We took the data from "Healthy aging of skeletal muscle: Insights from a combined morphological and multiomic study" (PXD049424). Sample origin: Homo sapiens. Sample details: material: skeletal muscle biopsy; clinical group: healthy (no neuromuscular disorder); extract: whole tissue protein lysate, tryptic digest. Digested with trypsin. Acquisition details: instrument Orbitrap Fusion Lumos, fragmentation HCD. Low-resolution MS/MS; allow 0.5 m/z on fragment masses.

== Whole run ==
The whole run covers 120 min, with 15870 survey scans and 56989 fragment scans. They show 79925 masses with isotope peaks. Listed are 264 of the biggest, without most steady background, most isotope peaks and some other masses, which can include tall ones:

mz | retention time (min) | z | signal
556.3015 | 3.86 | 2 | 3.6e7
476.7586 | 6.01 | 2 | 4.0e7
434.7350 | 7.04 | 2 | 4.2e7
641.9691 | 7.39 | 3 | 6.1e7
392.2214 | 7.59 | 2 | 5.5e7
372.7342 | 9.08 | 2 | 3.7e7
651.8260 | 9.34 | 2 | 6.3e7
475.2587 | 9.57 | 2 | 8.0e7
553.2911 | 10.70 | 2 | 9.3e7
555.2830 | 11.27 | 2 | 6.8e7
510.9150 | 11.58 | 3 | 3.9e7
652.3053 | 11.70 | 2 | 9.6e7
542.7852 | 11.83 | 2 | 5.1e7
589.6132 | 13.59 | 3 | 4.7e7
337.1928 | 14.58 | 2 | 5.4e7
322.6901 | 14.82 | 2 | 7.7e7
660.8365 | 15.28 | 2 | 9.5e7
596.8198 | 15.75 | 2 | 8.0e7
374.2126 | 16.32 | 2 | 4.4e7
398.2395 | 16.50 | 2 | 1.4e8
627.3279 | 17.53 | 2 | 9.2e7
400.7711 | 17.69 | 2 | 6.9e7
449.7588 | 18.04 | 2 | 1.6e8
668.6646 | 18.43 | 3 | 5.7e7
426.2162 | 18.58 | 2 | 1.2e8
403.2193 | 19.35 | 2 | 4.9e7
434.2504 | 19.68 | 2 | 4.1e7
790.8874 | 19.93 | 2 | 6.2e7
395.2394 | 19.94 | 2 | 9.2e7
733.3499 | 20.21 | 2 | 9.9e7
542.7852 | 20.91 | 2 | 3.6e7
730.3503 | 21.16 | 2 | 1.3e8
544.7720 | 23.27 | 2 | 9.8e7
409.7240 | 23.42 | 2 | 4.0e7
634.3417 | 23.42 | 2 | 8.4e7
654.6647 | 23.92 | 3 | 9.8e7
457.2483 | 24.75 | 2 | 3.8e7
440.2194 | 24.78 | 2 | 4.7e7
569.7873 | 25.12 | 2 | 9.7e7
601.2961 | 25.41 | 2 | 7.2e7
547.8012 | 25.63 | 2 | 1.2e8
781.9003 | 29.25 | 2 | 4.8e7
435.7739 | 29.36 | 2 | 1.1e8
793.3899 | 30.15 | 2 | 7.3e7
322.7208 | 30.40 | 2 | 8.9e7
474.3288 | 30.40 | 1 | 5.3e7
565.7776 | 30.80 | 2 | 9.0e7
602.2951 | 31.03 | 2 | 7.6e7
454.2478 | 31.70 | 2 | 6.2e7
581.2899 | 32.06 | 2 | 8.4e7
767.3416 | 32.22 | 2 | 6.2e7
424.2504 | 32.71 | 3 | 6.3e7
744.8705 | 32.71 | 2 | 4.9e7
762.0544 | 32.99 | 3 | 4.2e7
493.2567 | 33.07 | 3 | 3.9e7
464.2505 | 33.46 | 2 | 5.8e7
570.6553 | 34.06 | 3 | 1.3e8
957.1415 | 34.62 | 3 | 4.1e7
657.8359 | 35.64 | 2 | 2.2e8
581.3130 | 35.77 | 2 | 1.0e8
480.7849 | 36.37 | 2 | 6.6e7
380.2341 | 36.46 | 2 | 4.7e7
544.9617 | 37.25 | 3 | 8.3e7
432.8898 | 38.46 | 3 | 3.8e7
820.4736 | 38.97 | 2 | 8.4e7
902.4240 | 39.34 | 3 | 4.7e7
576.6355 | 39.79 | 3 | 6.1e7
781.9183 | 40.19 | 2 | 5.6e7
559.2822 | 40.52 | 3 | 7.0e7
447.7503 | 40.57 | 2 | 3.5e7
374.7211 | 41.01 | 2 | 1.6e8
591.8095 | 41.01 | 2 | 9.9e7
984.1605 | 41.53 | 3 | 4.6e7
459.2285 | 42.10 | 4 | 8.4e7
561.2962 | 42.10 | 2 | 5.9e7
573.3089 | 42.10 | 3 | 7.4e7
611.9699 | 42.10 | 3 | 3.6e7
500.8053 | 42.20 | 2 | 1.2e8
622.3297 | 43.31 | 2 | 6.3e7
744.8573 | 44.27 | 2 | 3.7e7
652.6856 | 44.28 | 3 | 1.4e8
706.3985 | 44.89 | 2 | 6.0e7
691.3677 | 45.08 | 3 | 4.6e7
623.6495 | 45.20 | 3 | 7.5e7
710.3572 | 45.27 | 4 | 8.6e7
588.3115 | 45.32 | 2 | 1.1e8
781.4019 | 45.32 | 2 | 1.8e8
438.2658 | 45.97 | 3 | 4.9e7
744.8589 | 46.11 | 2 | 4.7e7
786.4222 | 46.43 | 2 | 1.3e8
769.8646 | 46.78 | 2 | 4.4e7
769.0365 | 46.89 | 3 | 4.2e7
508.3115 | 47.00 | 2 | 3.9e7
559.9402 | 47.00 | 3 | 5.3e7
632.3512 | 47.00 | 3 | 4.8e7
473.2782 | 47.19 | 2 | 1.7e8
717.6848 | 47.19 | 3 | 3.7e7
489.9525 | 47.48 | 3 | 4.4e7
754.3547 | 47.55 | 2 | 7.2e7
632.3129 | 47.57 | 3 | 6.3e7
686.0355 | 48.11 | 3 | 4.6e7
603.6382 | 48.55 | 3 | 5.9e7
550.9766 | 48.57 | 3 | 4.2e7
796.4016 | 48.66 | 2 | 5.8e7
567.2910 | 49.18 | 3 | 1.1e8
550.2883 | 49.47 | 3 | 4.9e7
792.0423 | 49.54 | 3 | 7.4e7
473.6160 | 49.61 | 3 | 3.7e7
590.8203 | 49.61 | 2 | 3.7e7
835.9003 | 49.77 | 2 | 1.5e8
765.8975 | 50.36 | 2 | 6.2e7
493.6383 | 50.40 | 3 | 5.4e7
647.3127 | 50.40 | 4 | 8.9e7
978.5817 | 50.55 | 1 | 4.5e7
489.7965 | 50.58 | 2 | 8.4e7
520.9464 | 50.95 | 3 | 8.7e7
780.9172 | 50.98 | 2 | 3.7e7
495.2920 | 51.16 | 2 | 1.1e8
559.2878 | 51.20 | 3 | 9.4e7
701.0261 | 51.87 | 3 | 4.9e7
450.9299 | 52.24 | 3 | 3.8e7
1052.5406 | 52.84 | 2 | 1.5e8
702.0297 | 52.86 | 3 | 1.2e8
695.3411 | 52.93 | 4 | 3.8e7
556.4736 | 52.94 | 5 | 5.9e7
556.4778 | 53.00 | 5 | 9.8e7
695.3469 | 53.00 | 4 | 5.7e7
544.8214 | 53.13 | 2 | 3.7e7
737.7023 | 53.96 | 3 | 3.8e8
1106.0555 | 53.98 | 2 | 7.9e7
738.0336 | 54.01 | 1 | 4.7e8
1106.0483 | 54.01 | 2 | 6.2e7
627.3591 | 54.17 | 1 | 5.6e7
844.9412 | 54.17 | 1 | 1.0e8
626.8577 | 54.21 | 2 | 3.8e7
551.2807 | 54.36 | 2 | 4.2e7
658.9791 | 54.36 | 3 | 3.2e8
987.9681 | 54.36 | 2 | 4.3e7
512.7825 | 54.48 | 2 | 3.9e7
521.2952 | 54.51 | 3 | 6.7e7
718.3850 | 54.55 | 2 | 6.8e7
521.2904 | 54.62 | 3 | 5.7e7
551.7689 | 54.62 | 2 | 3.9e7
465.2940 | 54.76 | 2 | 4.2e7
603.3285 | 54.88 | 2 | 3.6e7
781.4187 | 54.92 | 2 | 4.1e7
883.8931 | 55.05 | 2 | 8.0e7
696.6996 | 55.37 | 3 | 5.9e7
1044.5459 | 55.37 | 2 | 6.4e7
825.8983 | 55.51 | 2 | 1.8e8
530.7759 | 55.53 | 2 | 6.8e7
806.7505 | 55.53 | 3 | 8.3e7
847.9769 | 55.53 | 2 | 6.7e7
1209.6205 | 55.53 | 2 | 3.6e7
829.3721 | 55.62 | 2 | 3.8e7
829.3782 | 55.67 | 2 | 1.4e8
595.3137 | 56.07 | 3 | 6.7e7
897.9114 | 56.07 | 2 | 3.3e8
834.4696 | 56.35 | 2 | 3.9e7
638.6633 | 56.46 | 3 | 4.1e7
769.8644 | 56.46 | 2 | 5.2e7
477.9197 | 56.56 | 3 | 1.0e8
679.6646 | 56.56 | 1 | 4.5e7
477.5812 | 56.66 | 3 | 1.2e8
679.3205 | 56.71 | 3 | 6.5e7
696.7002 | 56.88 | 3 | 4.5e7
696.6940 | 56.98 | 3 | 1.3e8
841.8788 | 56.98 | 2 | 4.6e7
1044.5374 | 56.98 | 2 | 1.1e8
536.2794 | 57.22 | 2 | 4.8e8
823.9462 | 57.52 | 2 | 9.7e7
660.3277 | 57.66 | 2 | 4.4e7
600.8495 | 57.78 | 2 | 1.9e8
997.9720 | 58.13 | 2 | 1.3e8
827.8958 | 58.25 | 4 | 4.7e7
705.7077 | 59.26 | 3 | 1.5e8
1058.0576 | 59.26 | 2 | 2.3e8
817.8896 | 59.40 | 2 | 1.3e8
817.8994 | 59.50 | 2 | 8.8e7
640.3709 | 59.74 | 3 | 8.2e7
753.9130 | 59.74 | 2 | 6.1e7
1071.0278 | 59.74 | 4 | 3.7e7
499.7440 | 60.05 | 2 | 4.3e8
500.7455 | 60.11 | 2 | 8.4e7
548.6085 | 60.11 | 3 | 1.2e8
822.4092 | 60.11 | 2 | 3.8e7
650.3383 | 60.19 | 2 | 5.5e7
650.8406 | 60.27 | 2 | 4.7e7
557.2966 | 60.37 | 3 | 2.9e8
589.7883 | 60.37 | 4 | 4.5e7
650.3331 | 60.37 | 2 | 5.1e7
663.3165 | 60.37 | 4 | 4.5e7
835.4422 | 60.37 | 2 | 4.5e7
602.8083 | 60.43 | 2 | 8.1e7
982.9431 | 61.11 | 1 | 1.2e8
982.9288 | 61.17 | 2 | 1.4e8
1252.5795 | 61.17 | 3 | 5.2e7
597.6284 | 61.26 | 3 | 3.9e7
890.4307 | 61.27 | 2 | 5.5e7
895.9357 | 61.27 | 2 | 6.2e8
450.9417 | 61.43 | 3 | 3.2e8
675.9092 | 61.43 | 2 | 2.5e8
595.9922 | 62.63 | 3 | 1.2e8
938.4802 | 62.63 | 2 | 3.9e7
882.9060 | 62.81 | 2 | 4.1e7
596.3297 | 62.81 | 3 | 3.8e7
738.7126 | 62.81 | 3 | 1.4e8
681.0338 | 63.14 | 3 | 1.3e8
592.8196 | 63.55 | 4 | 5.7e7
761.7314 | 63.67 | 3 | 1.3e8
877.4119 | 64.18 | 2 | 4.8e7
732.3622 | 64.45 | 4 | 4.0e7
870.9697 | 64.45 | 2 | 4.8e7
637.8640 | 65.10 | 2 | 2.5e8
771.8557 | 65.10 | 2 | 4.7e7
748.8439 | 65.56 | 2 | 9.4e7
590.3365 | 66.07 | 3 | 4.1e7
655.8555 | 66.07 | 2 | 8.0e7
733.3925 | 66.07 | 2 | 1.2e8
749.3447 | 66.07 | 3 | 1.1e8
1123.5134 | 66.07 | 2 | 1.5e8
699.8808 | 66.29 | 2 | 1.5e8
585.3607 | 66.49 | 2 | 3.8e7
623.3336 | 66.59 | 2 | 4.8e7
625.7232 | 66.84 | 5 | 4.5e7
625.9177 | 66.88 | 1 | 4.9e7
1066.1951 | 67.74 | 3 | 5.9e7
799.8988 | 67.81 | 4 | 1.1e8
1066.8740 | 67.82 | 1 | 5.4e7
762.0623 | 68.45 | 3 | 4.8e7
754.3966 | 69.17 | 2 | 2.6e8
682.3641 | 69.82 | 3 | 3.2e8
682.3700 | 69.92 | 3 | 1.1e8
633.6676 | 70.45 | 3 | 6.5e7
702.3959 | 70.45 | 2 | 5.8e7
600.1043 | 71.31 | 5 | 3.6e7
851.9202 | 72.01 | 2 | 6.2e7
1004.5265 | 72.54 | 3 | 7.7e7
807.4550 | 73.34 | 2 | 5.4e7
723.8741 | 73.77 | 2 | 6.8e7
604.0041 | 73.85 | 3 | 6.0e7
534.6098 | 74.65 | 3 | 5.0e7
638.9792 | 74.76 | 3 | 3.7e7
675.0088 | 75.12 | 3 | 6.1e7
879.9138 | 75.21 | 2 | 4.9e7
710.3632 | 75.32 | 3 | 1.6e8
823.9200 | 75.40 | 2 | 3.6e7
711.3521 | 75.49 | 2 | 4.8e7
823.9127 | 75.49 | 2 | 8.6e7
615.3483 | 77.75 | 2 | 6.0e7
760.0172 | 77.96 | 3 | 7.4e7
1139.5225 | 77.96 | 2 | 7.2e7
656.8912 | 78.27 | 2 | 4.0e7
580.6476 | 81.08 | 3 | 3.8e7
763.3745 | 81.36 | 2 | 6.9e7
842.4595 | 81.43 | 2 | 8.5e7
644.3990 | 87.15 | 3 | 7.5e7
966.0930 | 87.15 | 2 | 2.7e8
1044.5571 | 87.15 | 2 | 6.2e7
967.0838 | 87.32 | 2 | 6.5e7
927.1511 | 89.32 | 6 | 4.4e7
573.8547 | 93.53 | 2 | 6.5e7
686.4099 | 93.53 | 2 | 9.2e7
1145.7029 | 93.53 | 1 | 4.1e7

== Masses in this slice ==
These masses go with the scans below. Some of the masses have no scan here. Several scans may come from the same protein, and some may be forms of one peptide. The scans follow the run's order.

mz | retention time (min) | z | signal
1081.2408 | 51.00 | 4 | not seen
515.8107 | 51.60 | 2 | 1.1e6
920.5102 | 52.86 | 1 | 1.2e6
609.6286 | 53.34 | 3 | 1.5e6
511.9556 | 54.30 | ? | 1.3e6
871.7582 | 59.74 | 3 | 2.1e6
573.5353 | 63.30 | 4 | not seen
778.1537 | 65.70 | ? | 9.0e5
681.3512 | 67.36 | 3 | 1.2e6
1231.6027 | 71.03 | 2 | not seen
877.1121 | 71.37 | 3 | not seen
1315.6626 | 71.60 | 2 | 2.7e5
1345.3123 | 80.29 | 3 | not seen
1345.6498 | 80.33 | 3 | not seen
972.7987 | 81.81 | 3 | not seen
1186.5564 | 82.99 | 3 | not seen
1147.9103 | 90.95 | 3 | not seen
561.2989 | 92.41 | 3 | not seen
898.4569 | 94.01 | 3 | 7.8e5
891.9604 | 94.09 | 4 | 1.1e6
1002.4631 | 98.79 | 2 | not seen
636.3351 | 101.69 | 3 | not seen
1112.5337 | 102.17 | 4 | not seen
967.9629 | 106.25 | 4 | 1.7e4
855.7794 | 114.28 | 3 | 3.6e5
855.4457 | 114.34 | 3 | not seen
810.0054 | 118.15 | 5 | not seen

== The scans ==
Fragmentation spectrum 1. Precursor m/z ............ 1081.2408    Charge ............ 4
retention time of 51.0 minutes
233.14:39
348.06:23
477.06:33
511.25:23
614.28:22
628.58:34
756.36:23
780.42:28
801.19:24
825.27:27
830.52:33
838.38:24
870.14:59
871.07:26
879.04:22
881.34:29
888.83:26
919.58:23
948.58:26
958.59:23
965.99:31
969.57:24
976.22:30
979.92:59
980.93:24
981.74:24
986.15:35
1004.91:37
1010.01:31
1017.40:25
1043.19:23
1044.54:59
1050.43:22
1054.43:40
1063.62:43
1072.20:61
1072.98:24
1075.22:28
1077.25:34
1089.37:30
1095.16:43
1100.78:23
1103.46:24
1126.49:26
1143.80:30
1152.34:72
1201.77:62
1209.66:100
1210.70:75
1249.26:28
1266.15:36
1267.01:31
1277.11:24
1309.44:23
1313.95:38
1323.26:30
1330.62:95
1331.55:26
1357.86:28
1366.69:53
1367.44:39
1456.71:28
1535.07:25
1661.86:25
Marked peaks:
1209.66 y22(2+)
1330.62 b13
1152.34 y21(2+)
1044.54 y19(2+)
979.92 y18(2+)
1095.16 y20(2+)
1054.43 y9
1266.15 y23(2+)
477.06 y4
1010.01 b19(2+)
1456.71 y13
1331.55 b13 M+1
838.38 y7
1103.46 y30(3+)
614.28 y5
879.04 y16(2+)
Leading candidate: SSISSVLKDPDSNPYSLLDNTESDQTADTDASESHHSTNR isolated at M+1
Chance of being right: 0.80
Also possible: SSISSVLKDPDSNPYSLLDN[+0.9840]TESDQTADTDASESHHSTNR 0.05
The extra dalton could be deamidation or an isotope peak.
From: RNA-binding protein FXR1 (FXR1, P51114)

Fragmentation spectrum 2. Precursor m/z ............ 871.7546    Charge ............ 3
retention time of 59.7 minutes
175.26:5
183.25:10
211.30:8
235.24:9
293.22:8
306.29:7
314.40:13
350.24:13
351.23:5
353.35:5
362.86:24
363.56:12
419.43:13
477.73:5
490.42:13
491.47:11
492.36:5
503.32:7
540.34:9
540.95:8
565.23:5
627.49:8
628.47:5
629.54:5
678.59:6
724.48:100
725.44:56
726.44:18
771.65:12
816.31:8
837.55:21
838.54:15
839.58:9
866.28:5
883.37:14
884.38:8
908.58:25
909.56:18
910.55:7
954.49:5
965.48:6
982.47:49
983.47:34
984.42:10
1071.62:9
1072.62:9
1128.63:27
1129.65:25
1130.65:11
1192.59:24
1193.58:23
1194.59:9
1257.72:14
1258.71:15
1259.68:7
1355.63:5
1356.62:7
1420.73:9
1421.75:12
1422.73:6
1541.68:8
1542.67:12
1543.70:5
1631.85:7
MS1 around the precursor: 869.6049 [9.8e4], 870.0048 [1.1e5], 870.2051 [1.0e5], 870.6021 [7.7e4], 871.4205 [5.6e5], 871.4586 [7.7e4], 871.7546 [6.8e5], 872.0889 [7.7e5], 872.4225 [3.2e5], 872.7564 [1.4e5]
Marked peaks: no assignments
Leading candidate: not identified

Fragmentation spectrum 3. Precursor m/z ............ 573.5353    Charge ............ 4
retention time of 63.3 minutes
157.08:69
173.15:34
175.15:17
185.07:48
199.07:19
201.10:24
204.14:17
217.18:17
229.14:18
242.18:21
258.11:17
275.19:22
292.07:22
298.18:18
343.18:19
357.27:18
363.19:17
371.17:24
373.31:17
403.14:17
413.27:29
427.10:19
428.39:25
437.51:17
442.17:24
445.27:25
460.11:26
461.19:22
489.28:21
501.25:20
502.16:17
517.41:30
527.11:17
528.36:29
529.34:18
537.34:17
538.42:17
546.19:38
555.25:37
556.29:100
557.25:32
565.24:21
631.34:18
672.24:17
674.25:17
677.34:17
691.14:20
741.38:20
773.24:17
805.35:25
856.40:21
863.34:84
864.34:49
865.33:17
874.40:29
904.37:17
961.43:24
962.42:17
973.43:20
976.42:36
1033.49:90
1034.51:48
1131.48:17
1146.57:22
Marked peaks:
1033.49 y9
863.34 y7
157.08 a2
864.34 y7 M+1
185.07 b2
1034.51 y9 M+1
976.42 y8
517.41 y9(2+)
874.40 b8
413.27 y3
1146.57 y10
856.40 b8-H2O
973.43 b9
258.11 y2-H2O
403.14 b4
674.25 b6
Leading candidate: ALCDRDVTVTAIGIGDMFHEK
Chance of being right: 0.99
From: Collagen alpha-2(VI) chain (COL6A2, P12110)

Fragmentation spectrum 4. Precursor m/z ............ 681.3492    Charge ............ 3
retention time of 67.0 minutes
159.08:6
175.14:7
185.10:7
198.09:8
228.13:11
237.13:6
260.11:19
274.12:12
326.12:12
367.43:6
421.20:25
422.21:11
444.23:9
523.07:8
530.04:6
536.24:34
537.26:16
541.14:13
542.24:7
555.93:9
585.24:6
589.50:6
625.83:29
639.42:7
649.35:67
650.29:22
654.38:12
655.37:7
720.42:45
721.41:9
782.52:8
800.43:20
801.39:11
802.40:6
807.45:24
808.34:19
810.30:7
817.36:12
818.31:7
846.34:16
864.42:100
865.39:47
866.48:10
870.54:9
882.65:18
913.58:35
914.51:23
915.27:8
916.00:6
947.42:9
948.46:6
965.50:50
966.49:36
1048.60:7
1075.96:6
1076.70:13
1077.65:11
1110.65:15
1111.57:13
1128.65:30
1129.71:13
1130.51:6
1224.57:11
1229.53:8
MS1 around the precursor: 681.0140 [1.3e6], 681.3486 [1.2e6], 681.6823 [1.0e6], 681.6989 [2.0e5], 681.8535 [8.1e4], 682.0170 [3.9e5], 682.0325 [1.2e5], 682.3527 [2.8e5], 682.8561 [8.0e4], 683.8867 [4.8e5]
Marked peaks:
864.42 y8
649.35 y5
965.50 y9
865.39 y8 M+1
720.42 y6
966.49 y9 M+1
913.58 b9
536.24 y4
1128.65 y10
421.20 y3
807.45 y7
914.51 b9 M+1
650.29 y5 M+1
800.43 b8
260.11 b2
882.65 y17-H2O(2+)
537.26 y4 M+1
1076.70 b10
1129.71 y10 M+1
274.12 y2
801.39 b8 M+1
1077.65 b10 M+1
555.93 y10-H2O(2+)
721.41 y6 M+1
175.14 y1
585.24 b5
589.50 b11(2+)
Leading candidate: MKPLDGSALYTGSALDFVR isolated at M+1
Chance of being right: 0.85
From: Collagen alpha-3(VI) chain (COL6A3, P12111)

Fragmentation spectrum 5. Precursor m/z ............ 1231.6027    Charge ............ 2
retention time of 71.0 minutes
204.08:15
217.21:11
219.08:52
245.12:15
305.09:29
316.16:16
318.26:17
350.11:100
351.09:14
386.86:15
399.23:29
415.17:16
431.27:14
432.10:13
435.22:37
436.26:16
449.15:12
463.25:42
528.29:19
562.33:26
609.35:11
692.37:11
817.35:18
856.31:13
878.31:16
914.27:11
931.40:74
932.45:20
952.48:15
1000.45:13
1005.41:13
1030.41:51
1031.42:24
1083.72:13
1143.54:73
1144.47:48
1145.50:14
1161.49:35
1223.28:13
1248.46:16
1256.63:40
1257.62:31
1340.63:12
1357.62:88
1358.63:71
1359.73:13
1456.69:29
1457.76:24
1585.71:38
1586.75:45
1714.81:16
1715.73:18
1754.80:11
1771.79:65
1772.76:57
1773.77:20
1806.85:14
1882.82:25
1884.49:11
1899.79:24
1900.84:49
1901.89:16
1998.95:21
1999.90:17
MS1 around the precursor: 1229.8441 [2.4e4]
Marked peaks:
350.11 b3
1357.62 y11
931.40 y7
1143.54 y9
1358.63 y11 M+1
1771.79 y15
1772.76 y15 M+1
219.08 b2
1030.41 y8
1144.47 y9 M+1
1586.75 y13 M+1
463.25 b4
1256.63 y10
1585.71 y13
435.22 a4
1257.62 y10 M+1
1456.69 y12
399.23 y3
562.33 b5
1882.82 y16-NH3
1031.42 y8 M+1
1899.79 y16
1457.76 y12 M+1
1998.95 y17
932.45 y7 M+1
528.29 y4
817.35 y6
1715.73 y14 M+1
1999.90 y17 M+1
1714.81 y14
245.12 y2-NH3
351.09 b3 M+1
1000.45 y17(2+)
1005.41 b9
1340.63 y11-NH3
1754.80 y15-NH3
914.27 y7-NH3
Leading candidate: FAMIVQGEEVTLLVNC[+57.0215]EEHSR isolated at M+1
Chance of being right: 0.99
From: Collagen alpha-1(XV) chain (COL15A1, P39059)

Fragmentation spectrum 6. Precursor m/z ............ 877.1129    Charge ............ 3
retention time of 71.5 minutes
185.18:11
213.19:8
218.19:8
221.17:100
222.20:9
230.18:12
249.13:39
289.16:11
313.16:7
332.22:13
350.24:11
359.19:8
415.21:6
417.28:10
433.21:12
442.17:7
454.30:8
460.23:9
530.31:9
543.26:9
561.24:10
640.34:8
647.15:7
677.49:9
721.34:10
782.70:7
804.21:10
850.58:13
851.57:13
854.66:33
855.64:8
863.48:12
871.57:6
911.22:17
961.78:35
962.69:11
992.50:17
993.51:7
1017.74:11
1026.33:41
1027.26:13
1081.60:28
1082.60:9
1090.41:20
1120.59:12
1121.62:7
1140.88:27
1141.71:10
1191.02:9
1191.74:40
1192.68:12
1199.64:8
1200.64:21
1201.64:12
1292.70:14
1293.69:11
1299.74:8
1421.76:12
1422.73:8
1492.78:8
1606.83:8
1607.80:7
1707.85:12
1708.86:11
Marked peaks:
221.17 a2
1026.33 y18(2+)
1191.74 y10
249.13 b2
961.78 y17(2+)
854.66 y15(2+)
1140.88 y20(2+)
1090.41 y19(2+)
911.22 y16(2+)
992.50 y8
1292.70 y11
332.22 b3-H2O
1707.85 y15
863.48 y7
433.21 b4-H2O
1421.76 y12
1120.59 y9
1192.68 y10 M+1
1293.69 y11 M+1
289.16 y3
350.24 b3
1708.86 y15 M+1
804.21 y14(2+)
417.28 y4
561.24 b5-H2O
1191.02 y21(2+)
530.31 y5
677.49 y6
218.19 y2
1422.73 y12 M+1
1492.78 y13
1606.83 y14
993.51 y8 M+1
647.15 y11(2+)
1121.62 y9 M+1
1607.80 y14 M+1
Leading candidate: TFTTQETITNAETAKEWFLQAAK
Chance of being right: 0.99
From: Glucose-6-phosphate isomerase (GPI, P06744)

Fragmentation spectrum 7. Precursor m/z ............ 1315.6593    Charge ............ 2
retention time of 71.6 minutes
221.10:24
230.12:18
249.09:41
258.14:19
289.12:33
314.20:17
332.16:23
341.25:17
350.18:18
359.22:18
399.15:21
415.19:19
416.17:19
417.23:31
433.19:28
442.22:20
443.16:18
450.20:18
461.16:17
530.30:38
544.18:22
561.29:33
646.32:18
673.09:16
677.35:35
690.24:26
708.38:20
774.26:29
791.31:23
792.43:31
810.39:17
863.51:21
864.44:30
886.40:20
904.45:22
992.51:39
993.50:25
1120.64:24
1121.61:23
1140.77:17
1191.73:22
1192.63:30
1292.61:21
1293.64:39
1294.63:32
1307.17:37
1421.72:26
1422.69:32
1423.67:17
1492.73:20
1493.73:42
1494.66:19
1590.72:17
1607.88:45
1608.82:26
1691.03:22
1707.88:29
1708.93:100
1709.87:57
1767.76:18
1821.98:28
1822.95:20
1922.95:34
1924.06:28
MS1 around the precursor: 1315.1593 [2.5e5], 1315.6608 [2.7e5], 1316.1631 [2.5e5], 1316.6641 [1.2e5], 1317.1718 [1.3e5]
Relative to scan 6, this peptide measures about 0.99 Da heavier. The peaks in common include that scan's y5, y6, y7, y8, y9, y11, y12 and y13.
Marked peaks:
1708.93 y15
1709.87 y15 M+1
1607.88 y14
249.09 b2
992.51 y8
530.30 y5
677.35 y6
1922.95 y17
289.12 y3
561.29 b5-H2O
417.23 y4
433.19 b4-H2O
1924.06 y17 M+1
1821.98 y16
1421.72 y12
1608.82 y14 M+1
690.24 b6-H2O
993.50 y8 M+1
221.10 a2
1120.64 y9
791.31 b7-H2O
332.16 b3-H2O
904.45 b8-H2O
1191.73 y10 or y21(2+)
1292.61 y11
399.15 y4-H2O
863.51 y7
1822.95 y16 M+1
708.38 b6
1492.73 y13
350.18 b3
1767.76 b16
1590.72 y14-NH3
Leading candidate: TFTTQETITN[+0.9840]AETAKEWFLQAAK
Chance of being right: 0.50
From: Glucose-6-phosphate isomerase (GPI, P06744), if the peptide is right

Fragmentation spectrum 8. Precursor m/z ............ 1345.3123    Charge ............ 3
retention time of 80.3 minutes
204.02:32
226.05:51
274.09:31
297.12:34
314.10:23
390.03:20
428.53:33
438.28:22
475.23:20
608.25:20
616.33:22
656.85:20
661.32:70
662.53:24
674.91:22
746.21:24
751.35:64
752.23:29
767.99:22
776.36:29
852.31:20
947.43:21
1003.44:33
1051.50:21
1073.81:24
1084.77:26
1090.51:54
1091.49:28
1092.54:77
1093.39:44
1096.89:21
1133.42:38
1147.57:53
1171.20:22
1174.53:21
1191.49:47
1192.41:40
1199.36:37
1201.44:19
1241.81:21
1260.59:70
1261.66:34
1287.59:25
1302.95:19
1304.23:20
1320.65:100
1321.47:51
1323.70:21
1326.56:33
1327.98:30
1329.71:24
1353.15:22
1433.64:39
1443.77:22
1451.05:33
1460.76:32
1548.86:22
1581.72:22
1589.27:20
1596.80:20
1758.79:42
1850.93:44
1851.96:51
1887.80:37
Marked peaks:
1320.65 y12
1092.54 y19(2+)
1260.59 b12
661.32 y6
751.35 b7
1090.51 y10
1147.57 b11
1851.96 b18 M+1
1321.47 y12 M+1
1191.49 y11
1850.93 b18
1192.41 y11 M+1
1433.64 y13
1887.80 y16
297.12 b3-H2O
1261.66 b12 M+1
1003.44 y9
1460.76 b14
752.23 b7 M+1
776.36 y7
1091.49 y10 M+1
1287.59 y23(2+)
1329.71 b13-H2O
1073.81 b21(2+)
1443.77 b14-NH3
1174.53 y11-NH3
475.23 y4
1596.80 y14
Leading candidate: VTNGEHLPADLISLSSSEPQAMC[+57.0215]YIETSNLDGETNLK
Chance of being right: 0.90
From: Phospholipid-transporting ATPase IA (ATP8A1, Q9Y2Q0)

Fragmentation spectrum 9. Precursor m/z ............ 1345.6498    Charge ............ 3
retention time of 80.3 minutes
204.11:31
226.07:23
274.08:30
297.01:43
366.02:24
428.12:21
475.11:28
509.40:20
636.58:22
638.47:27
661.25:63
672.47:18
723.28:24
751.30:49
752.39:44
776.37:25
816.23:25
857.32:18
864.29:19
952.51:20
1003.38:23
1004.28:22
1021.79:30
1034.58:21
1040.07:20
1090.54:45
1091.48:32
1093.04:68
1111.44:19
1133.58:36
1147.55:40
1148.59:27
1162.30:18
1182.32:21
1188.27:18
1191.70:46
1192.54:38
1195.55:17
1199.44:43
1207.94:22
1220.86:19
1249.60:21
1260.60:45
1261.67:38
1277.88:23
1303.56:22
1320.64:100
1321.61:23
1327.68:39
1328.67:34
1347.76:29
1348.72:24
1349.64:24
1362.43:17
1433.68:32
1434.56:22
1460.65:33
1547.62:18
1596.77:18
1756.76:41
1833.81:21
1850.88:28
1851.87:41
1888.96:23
Marked peaks:
1320.64 y12
661.25 y6
751.30 b7
1191.70 y11
1260.60 b12
1090.54 y10
1756.76 y15
1147.55 b11
1192.54 y11 M+1
1261.67 b12 M+1
1460.65 b14
1091.48 y10 M+1
1433.68 y13
1347.76 b13
475.11 y4
1850.88 b18
1148.59 b11 M+1
776.37 y7
1348.72 b13 M+1
1321.61 y12 M+1
1003.38 y9
1434.56 y13 M+1
1303.56 y12-NH3
1034.58 b10
1833.81 b18-NH3
1596.77 y14
Leading candidate: VTNGEHLPADLISLSSSEPQAMC[+57.0215]YIETSNLDGETNLK isolated at M+1
Chance of being right: 0.75
Also possible: VTNGEHLPADLISLSSSEPQ[+0.9840]AMC[+57.0215]YIETSNLDGETNLK 0.15
The extra dalton could be deamidation or an isotope peak.
From: Phospholipid-transporting ATPase IA (ATP8A1, Q9Y2Q0)

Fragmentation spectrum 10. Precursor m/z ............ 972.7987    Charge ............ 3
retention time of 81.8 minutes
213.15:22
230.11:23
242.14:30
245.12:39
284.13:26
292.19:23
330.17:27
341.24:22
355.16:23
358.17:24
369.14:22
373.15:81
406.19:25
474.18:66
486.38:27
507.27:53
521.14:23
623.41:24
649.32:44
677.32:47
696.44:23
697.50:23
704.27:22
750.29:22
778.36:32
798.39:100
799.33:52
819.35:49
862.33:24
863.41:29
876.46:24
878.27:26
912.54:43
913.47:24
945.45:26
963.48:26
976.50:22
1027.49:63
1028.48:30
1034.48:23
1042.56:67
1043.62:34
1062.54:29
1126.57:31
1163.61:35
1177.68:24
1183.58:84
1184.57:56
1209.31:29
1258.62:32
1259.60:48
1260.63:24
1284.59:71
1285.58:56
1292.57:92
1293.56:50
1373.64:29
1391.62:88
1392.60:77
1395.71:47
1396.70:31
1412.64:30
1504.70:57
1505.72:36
Marked peaks: no assignments
Leading candidate: no reliable match

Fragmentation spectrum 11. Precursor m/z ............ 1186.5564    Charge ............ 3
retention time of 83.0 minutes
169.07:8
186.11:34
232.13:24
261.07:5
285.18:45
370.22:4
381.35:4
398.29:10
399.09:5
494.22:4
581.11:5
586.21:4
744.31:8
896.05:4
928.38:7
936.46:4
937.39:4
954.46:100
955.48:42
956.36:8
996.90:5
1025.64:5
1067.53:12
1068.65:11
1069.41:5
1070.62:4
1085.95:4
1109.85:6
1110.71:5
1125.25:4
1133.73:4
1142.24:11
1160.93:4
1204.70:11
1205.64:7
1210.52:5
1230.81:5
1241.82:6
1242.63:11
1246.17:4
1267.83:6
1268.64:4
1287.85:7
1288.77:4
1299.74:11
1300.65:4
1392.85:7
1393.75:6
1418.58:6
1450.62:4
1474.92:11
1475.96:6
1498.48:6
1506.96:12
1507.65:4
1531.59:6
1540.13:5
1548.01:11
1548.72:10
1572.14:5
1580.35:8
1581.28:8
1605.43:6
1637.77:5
Marked peaks:
954.46 y8
285.18 b3
955.48 y8 M+1
186.11 b2
232.13 y2
1067.53 y9
1506.96 y26(2+)
1204.70 y10
1142.24 y20(2+)
1299.74 y23(2+)
1548.72 b14-NH3
398.29 b4
169.07 b2-NH3
1580.35 y27(2+)
744.31 y6
1392.85 y24(2+)
1205.64 y10 M+1
937.39 y8-NH3
494.22 y4
370.22 a4
936.46 y8-H2O
Leading candidate: GQVLFNNWDSIFSGHGGQFNM[+15.9949]HIPIYSFDGR isolated at M+1
Chance of being right: 0.45
Also possible: GQVLFNNWDSIFSGHGGQFN[+0.9840]M[+15.9949]HIPIYSFDGR 0.40; GQVLFNNWDSIFSGHGGQ[+0.9840]FNM[+15.9949]HIPIYSFDGR 0.10
The extra dalton could be deamidation or an isotope peak.
From: Collagen alpha-1(XV) chain (COL15A1, P39059)

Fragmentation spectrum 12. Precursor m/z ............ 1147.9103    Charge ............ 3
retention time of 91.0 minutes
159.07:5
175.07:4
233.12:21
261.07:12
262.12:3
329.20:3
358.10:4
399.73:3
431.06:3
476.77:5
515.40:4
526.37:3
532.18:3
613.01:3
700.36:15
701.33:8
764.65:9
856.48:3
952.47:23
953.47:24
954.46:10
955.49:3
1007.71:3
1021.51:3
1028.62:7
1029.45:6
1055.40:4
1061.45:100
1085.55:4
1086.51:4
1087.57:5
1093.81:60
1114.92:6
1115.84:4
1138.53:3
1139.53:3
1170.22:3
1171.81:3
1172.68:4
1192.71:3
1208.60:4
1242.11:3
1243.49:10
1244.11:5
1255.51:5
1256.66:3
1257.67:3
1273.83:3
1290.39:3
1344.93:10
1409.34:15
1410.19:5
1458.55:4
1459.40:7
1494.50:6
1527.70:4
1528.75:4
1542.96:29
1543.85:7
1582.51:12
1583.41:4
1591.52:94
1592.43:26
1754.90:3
Marked peaks: no assignments
Leading candidate: no reliable match

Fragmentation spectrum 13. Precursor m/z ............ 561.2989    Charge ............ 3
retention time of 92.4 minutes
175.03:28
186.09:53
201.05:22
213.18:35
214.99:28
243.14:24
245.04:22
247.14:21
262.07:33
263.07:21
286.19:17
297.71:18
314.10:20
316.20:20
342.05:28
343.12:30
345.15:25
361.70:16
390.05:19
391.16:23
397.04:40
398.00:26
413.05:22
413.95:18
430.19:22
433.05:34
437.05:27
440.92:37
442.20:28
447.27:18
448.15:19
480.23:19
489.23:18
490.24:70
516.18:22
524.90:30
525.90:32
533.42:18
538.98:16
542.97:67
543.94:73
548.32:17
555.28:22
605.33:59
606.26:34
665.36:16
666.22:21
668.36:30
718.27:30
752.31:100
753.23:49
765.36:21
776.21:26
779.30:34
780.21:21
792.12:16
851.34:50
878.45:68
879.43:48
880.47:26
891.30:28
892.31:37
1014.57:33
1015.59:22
Marked peaks:
752.31 y6
490.24 y4
605.33 y5
186.09 a2
851.34 y7
753.23 y6 M+1
262.07 y2
1014.57 y8
343.12 b3
668.36 b6
175.03 y1
442.20 b4
391.16 y3
555.28 b5
245.04 y2-NH3
1015.59 y8 M+1
Leading candidate: NVEVLIYVFDVESR
Chance of being right: 0.99
From: Ras-related GTP-binding protein A (RRAGA, Q7L523) (or a close relative)

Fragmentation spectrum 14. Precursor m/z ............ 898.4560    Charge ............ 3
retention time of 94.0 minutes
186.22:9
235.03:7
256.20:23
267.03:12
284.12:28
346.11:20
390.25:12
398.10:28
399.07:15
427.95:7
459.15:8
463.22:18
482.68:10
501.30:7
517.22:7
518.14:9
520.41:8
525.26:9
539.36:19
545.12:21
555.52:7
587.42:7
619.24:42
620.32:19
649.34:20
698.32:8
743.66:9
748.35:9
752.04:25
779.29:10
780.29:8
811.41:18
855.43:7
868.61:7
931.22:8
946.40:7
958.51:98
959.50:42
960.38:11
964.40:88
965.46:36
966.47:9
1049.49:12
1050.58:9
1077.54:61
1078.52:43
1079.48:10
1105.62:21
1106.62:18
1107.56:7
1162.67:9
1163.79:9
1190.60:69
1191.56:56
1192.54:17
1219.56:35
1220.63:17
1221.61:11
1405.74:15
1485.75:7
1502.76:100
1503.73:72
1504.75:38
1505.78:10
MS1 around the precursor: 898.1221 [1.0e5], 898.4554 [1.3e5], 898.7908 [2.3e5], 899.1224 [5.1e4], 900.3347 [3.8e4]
Marked peaks:
1502.76 y12
958.51 y8
964.40 b9
1503.73 y12 M+1
1190.60 b11
1077.54 b10
1191.56 b11 M+1
1078.52 b10 M+1
959.50 y8 M+1
619.24 b6
965.46 b9 M+1
1219.56 y10
752.04 y12(2+)
1105.62 y9
346.11 b3-H2O
649.34 y5
539.36 b10(2+)
620.32 b6 M+1
1106.62 y9 M+1
463.22 b4
1220.63 y10 M+1
1405.74 y11
267.03 b2
390.25 y3
1049.49 a10
779.29 b7
482.68 b9(2+)
518.14 y4
748.35 y6
501.30 y4-NH3
1485.75 y12-NH3
946.40 b9-H2O
Leading candidate: HEPVGVC[+57.0215]GQIIPWNFPLVMQGWK isolated at M+1
Chance of being right: 0.90
From: Aldehyde dehydrogenase X, mitochondrial (ALDH1B1, P30837)

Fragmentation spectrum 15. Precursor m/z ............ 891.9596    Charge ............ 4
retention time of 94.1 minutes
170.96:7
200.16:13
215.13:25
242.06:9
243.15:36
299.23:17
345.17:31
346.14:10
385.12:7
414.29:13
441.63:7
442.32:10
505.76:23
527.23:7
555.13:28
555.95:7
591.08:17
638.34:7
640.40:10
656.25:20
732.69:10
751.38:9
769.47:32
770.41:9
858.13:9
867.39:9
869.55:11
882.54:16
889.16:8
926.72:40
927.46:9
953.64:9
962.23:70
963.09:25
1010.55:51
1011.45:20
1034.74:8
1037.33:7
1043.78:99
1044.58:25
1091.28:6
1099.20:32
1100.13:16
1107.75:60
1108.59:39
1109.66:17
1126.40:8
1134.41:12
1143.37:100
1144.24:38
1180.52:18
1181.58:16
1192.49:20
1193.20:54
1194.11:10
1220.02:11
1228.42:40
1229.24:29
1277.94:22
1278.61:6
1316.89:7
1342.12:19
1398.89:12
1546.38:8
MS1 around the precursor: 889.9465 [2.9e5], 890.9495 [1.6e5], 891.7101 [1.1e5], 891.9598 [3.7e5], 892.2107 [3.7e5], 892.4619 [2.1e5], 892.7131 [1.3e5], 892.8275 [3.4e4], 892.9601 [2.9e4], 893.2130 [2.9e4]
Marked peaks:
1143.37 y19(2+)
1043.78 y17(2+)
962.23 y16(2+)
1107.75 y18(2+)
1193.20 y20(2+)
1010.55 b9
1228.42 y21(2+)
926.72 y15(2+)
243.15 b2
769.47 b7 or y12(2+)
1099.20 y18-H2O(2+)
345.17 y3
215.13 a2
505.76 b9(2+)
1277.94 y22(2+)
656.25 b6
1011.45 b9 M+1
1342.12 y23(2+)
1180.52 b11
1181.58 b11 M+1
882.54 b8
1398.89 y24(2+)
869.55 y14(2+)
640.40 b12(2+)
751.38 b7-H2O
953.64 y16-H2O(2+)
638.34 b6-H2O
Leading candidate: LEIGQDLIQVAVAQYADTVRPEFYFN[+0.9840]THPTK
Chance of being right: 0.55
Also possible: LEIGQDLIQVAVAQYADTVRPEFYFNTHPTK isolated at M+1 0.15; LEIGQDLIQVAVAQ[+0.9840]YADTVRPEFYFNTHPTK 0.10
From: Collagen alpha-3(VI) chain (COL6A3, P12111), if the peptide is right

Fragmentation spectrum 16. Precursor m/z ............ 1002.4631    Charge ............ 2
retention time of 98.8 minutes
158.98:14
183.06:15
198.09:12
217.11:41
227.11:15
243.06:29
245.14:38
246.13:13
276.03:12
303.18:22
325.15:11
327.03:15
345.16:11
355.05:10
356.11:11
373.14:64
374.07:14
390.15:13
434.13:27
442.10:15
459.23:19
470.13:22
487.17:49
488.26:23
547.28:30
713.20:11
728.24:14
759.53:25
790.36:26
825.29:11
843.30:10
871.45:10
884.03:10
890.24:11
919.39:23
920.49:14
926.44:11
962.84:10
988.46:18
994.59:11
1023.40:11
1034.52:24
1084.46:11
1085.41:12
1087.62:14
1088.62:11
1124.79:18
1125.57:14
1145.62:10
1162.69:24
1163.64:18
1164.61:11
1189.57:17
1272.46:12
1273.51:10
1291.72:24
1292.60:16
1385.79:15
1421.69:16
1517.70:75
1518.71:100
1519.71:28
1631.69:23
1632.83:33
Marked peaks:
1517.70 y13
373.14 b3
487.17 b4
217.11 a2
245.14 b2
547.28 y5
434.13 y4
790.36 y7
759.53 y13(2+)
1034.52 y9
919.39 y8
1631.69 y14
303.18 y3
470.13 b4-NH3
459.23 a4
227.11 b2-H2O
374.07 b3 M+1
920.49 y8 M+1
158.98 immonium W
246.13 y2
1085.41 b9
825.29 b7-NH3
356.11 b3-NH3
713.20 b6
345.16 a3
355.05 b3-H2O
Leading candidate: PFQNPEEQDEGWLMGVK
Chance of being right: 0.99
From: Myc box-dependent-interacting protein 1 (BIN1, O00499)

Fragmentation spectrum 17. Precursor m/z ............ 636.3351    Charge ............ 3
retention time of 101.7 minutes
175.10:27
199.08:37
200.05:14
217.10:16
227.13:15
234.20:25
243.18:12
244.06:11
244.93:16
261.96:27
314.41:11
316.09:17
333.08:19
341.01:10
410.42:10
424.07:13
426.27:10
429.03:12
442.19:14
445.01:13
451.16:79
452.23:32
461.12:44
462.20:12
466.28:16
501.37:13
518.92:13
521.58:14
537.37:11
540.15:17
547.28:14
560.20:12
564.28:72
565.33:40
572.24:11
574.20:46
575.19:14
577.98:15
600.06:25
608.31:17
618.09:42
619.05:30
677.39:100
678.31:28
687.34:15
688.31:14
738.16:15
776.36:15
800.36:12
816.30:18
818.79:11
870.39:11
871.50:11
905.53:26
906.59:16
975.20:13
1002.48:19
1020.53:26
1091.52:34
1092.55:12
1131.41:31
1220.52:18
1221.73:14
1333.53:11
Marked peaks:
677.39 y5
451.16 y3
564.28 y4
574.20 b5
461.12 b4
1091.52 y9
452.23 y3 M+1
1131.41 b10
678.31 y5 M+1
175.10 y1
261.96 b2
905.53 y7
1020.53 y8
234.20 a2
1002.48 b9
333.08 b3
816.30 b7
1220.52 y10
316.09 b3-NH3
906.59 y7 M+1
244.93 b2-NH3
776.36 y6
687.34 b6
575.19 b5 M+1
547.28 y4-NH3
1092.55 y9 M+1
462.20 b4 M+1
537.37 y9-H2O(2+)
1333.53 y11
Leading candidate: NFAQIIEADEVLLFER
Chance of being right: 0.99
From: Ras-related GTP-binding protein A (RRAGA, Q7L523)

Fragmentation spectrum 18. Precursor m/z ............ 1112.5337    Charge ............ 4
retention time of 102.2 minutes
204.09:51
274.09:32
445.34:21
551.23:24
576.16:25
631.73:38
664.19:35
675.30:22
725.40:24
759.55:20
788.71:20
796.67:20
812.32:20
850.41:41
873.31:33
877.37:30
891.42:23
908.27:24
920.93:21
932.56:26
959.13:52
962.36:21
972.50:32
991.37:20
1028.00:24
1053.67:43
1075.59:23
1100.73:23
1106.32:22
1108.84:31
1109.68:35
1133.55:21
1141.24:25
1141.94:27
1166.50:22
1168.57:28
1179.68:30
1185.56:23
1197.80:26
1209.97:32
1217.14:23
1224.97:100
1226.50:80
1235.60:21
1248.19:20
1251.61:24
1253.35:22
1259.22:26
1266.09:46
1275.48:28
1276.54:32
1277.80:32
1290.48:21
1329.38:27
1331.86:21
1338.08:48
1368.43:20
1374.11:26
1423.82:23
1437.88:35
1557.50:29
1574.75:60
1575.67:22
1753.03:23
Marked peaks:
1226.50 y21(2+)
1574.75 y13
631.73 y10(2+)
972.50 b9-H2O
1275.48 y22(2+)
1197.80 y20(2+) or b22(2+)
576.16 b5
1141.24 y19(2+)
725.40 y6
1217.14 y21-H2O(2+)
891.42 b8
1575.67 y13 M+1
675.30 b6
445.34 b4-H2O
1133.55 b21(2+)
Leading candidate: FVSEIVDTVYEDGDSIQVGLVQYNSDPTDEFFLKDFSTK
Chance of being right: 0.90
From: Collagen alpha-3(VI) chain (COL6A3, P12111)

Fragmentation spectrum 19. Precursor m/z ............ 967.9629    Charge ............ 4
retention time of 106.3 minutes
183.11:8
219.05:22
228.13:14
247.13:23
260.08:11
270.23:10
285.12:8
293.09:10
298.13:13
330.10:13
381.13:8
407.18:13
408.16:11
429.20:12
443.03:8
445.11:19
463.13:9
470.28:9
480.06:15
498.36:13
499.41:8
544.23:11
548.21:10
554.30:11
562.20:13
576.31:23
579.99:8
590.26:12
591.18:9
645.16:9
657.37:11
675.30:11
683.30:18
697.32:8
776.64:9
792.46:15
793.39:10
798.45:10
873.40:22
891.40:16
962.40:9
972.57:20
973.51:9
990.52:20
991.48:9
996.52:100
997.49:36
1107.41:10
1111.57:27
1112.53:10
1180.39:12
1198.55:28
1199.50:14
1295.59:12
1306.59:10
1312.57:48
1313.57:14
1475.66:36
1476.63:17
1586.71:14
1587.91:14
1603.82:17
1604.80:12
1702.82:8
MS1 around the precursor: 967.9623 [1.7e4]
Compared with scan 18, this peptide measures about 578.28 Da lighter. Shared peaks include that scan's b5, b6 and b8. Moved by the same mass: that scan's y13 to 996.52 (y8 here).
Marked peaks:
996.52 y8
1312.57 y11
997.49 y8 M+1
1475.66 y12
1198.55 y10
1111.57 y9
247.13 b2
576.31 b5
219.05 a2
873.40 b8-H2O
972.57 b9-H2O
990.52 b9
445.11 b4-H2O
683.30 y5
1603.82 y13
1476.63 y12 M+1
891.40 b8
1313.57 y11 M+1
1199.50 y10 M+1
1586.71 y13-NH3
407.18 y3
1295.59 y11-NH3
1604.80 y13 M+1
260.08 y2
675.30 b6
657.37 b6-H2O
554.30 y4
1107.41 y19(2+)
798.45 y6
1112.53 y9 M+1
991.48 b9 M+1
463.13 b4
973.51 b9-H2O M+1
1702.82 y14
Leading candidate: FVSEIVDTVYEDGDSIQVGLVQYNSDPTDEFFLK
Chance of being right: 0.99
From: Collagen alpha-3(VI) chain (COL6A3, P12111)

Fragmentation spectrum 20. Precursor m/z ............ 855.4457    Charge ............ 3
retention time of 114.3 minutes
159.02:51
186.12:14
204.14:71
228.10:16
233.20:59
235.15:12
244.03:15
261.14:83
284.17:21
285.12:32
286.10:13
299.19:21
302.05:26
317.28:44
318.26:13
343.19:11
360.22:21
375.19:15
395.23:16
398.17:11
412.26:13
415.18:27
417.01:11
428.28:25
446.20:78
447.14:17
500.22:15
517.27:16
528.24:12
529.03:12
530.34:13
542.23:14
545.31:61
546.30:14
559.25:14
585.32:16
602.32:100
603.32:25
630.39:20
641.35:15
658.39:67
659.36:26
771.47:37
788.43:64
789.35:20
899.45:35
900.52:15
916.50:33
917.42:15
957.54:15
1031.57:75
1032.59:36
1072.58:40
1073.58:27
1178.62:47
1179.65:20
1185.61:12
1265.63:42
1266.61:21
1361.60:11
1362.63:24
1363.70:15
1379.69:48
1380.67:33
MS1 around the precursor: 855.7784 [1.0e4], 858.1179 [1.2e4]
Marked peaks:
602.32 y6
261.14 b2
446.20 y4
1031.57 y9
204.14 y2
658.39 b6
788.43 y7
545.31 y5 or b5
233.20 a2
159.02 immonium W
1379.69 y12
1178.62 y10
317.28 y3
1265.63 y11
1072.58 b9
771.47 b7
1032.59 y9 M+1
899.45 y8-NH3
916.50 y8
1380.67 y12 M+1
1073.58 b9 M+1
659.36 b6 M+1
603.32 y6 M+1
428.28 y4-H2O
1362.63 y12-NH3
360.22 b3
299.19 y3-H2O
1266.61 y11 M+1
1179.65 y10 M+1
789.35 y7 M+1
630.39 a6
447.14 y4 M+1
585.32 y6-NH3
517.27 a5
641.35 b6-NH3 or b11-H2O(2+)
1363.70 y12-NH3 M+1
917.42 y8 M+1
900.52 y8-NH3 M+1
957.54 b8
186.12 y2-H2O
1185.61 b10
528.24 b5-NH3 or y5-NH3
1361.60 y12-H2O
Leading candidate: IFVQGIIWDINSFDQWGVELGK
Chance of being right: 0.99
From: Glucose-6-phosphate isomerase (GPI, P06744)

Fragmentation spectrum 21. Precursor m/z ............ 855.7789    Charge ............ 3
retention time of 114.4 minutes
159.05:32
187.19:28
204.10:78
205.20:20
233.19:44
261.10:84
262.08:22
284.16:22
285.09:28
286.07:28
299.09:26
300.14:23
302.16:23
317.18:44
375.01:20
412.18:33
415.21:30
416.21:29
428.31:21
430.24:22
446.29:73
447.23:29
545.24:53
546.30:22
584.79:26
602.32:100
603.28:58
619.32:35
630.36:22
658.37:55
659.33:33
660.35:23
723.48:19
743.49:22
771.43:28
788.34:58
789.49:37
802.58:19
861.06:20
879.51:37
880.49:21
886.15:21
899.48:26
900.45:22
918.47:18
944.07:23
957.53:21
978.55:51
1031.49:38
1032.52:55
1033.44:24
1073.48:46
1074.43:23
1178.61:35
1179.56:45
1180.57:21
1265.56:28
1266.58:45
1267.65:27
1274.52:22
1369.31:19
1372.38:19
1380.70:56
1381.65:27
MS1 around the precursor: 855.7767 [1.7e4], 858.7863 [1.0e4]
Marked peaks:
602.32 y6
261.10 b2
204.10 y2
446.29 y4
788.34 y7
658.37 b6
545.24 b5 or y5
233.19 a2
317.18 y3
1031.49 y9
789.49 y7 M+1
1178.61 y10
159.05 immonium W
447.23 y4 M+1
771.43 b7
1265.56 y11
899.48 y8-NH3
299.09 y3-H2O
743.49 a7
630.36 a6
957.53 b8
428.31 y4-H2O
Leading candidate: IFVQGIIWDINSFDQWGVELGK isolated at M+1
Chance of being right: 0.85
From: Glucose-6-phosphate isomerase (GPI, P06744)

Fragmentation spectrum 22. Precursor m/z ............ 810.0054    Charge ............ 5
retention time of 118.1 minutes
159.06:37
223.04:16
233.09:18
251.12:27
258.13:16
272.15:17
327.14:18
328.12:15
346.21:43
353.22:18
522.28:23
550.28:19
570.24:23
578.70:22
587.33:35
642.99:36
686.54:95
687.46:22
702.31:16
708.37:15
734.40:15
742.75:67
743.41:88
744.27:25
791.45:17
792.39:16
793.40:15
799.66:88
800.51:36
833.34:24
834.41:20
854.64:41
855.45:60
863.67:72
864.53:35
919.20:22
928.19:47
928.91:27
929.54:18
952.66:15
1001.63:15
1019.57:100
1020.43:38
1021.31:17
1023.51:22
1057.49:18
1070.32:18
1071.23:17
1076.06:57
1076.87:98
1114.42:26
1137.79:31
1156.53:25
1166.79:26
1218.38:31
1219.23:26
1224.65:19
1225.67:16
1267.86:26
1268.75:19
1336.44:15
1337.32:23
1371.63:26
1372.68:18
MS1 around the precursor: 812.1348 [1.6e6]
Marked peaks:
1019.57 y7
686.54 y11(2+)
799.66 y13(2+)
863.67 y14(2+)
1076.06 y28(3+)
928.19 y15(2+)
346.21 b3-H2O
1020.43 y7 M+1
159.06 immonium W
642.99 y10(2+)
587.33 y4
1218.38 y20(2+)
251.12 b2
928.91 y23(3+)
1267.86 y21(2+)
1371.63 y11
1156.53 y8
833.34 y6
522.28 a4
578.70 y8(2+)
1023.51 b19(2+)
550.28 b4
1372.68 y11 M+1
233.09 b2-H2O
702.31 y5
223.04 a2
952.66 y24(3+)
1001.63 y16(2+) or y7-H2O
708.37 b6
1336.44 y22(2+)
Leading candidate: YSLWSAIGLSIALHVGFDNFEQLLSGAHWMDQHFR
Chance of being right: 0.99
From: Glucose-6-phosphate isomerase (GPI, P06744)

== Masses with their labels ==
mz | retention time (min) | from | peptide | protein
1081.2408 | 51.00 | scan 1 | SSISSVLKDPDSNPYSLLDNTESDQTADTDASESHHSTNR isolated at M+1 (uncertain) | FXR1
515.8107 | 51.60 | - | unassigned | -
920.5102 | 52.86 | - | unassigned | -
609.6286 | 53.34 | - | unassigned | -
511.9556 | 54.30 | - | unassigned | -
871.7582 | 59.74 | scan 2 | unassigned | -
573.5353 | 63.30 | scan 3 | ALCDRDVTVTAIGIGDMFHEK | COL6A2
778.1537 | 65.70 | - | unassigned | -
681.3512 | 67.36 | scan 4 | MKPLDGSALYTGSALDFVR isolated at M+1 | COL6A3
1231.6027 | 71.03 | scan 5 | FAMIVQGEEVTLLVNC[+57.0215]EEHSR isolated at M+1 | COL15A1
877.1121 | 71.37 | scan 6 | TFTTQETITNAETAKEWFLQAAK | GPI
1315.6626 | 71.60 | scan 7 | TFTTQETITN[+0.9840]AETAKEWFLQAAK (uncertain) | GPI, if the peptide is right
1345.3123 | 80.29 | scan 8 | VTNGEHLPADLISLSSSEPQAMC[+57.0215]YIETSNLDGETNLK | ATP8A1
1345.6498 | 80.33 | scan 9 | VTNGEHLPADLISLSSSEPQAMC[+57.0215]YIETSNLDGETNLK isolated at M+1 (uncertain) | ATP8A1
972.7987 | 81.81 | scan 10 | unassigned | -
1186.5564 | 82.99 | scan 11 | GQVLFNNWDSIFSGHGGQFNM[+15.9949]HIPIYSFDGR isolated at M+1 (uncertain) | COL15A1
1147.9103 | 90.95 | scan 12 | unassigned | -
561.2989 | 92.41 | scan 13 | NVEVLIYVFDVESR | RRAGA (or a close relative)
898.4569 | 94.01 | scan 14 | HEPVGVC[+57.0215]GQIIPWNFPLVMQGWK isolated at M+1 | ALDH1B1
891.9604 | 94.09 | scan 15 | LEIGQDLIQVAVAQYADTVRPEFYFN[+0.9840]THPTK (uncertain) | COL6A3, if the peptide is right
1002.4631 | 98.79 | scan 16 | PFQNPEEQDEGWLMGVK | BIN1
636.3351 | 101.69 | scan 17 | NFAQIIEADEVLLFER | RRAGA
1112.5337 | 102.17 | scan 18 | FVSEIVDTVYEDGDSIQVGLVQYNSDPTDEFFLKDFSTK | COL6A3
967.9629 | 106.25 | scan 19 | FVSEIVDTVYEDGDSIQVGLVQYNSDPTDEFFLK | COL6A3
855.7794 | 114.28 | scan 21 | IFVQGIIWDINSFDQWGVELGK isolated at M+1 | GPI
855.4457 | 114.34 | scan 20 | IFVQGIIWDINSFDQWGVELGK | GPI
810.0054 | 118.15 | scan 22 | YSLWSAIGLSIALHVGFDNFEQLLSGAHWMDQHFR | GPI

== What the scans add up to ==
- Scans 4, 18 and 19: 3 peptides of Collagen alpha-3(VI) chain (COL6A3, P12111). These scans cover residues 515-533 and 1661-1699 of its 3177 residues. Scan 15 may belong here too.
- Scans 5 and 11: 2 peptides of Collagen alpha-1(XV) chain (COL15A1, P39059). These scans cover residues 164-184 and 1280-1310 of its 1388 residues.
- Scans 6, 20, 21 and 22: 3 peptides of Glucose-6-phosphate isomerase (GPI, P06744). These scans cover residues 212-234, 274-308 and 498-519 of its 558 residues. Scan 7 may belong here too.
- Scans 13 and 17: 2 peptides of Ras-related GTP-binding protein A (RRAGA, Q7L523). These scans cover residues 84-97 and 193-208 of its 313 residues. 1 of the peptides could also come from a close relative.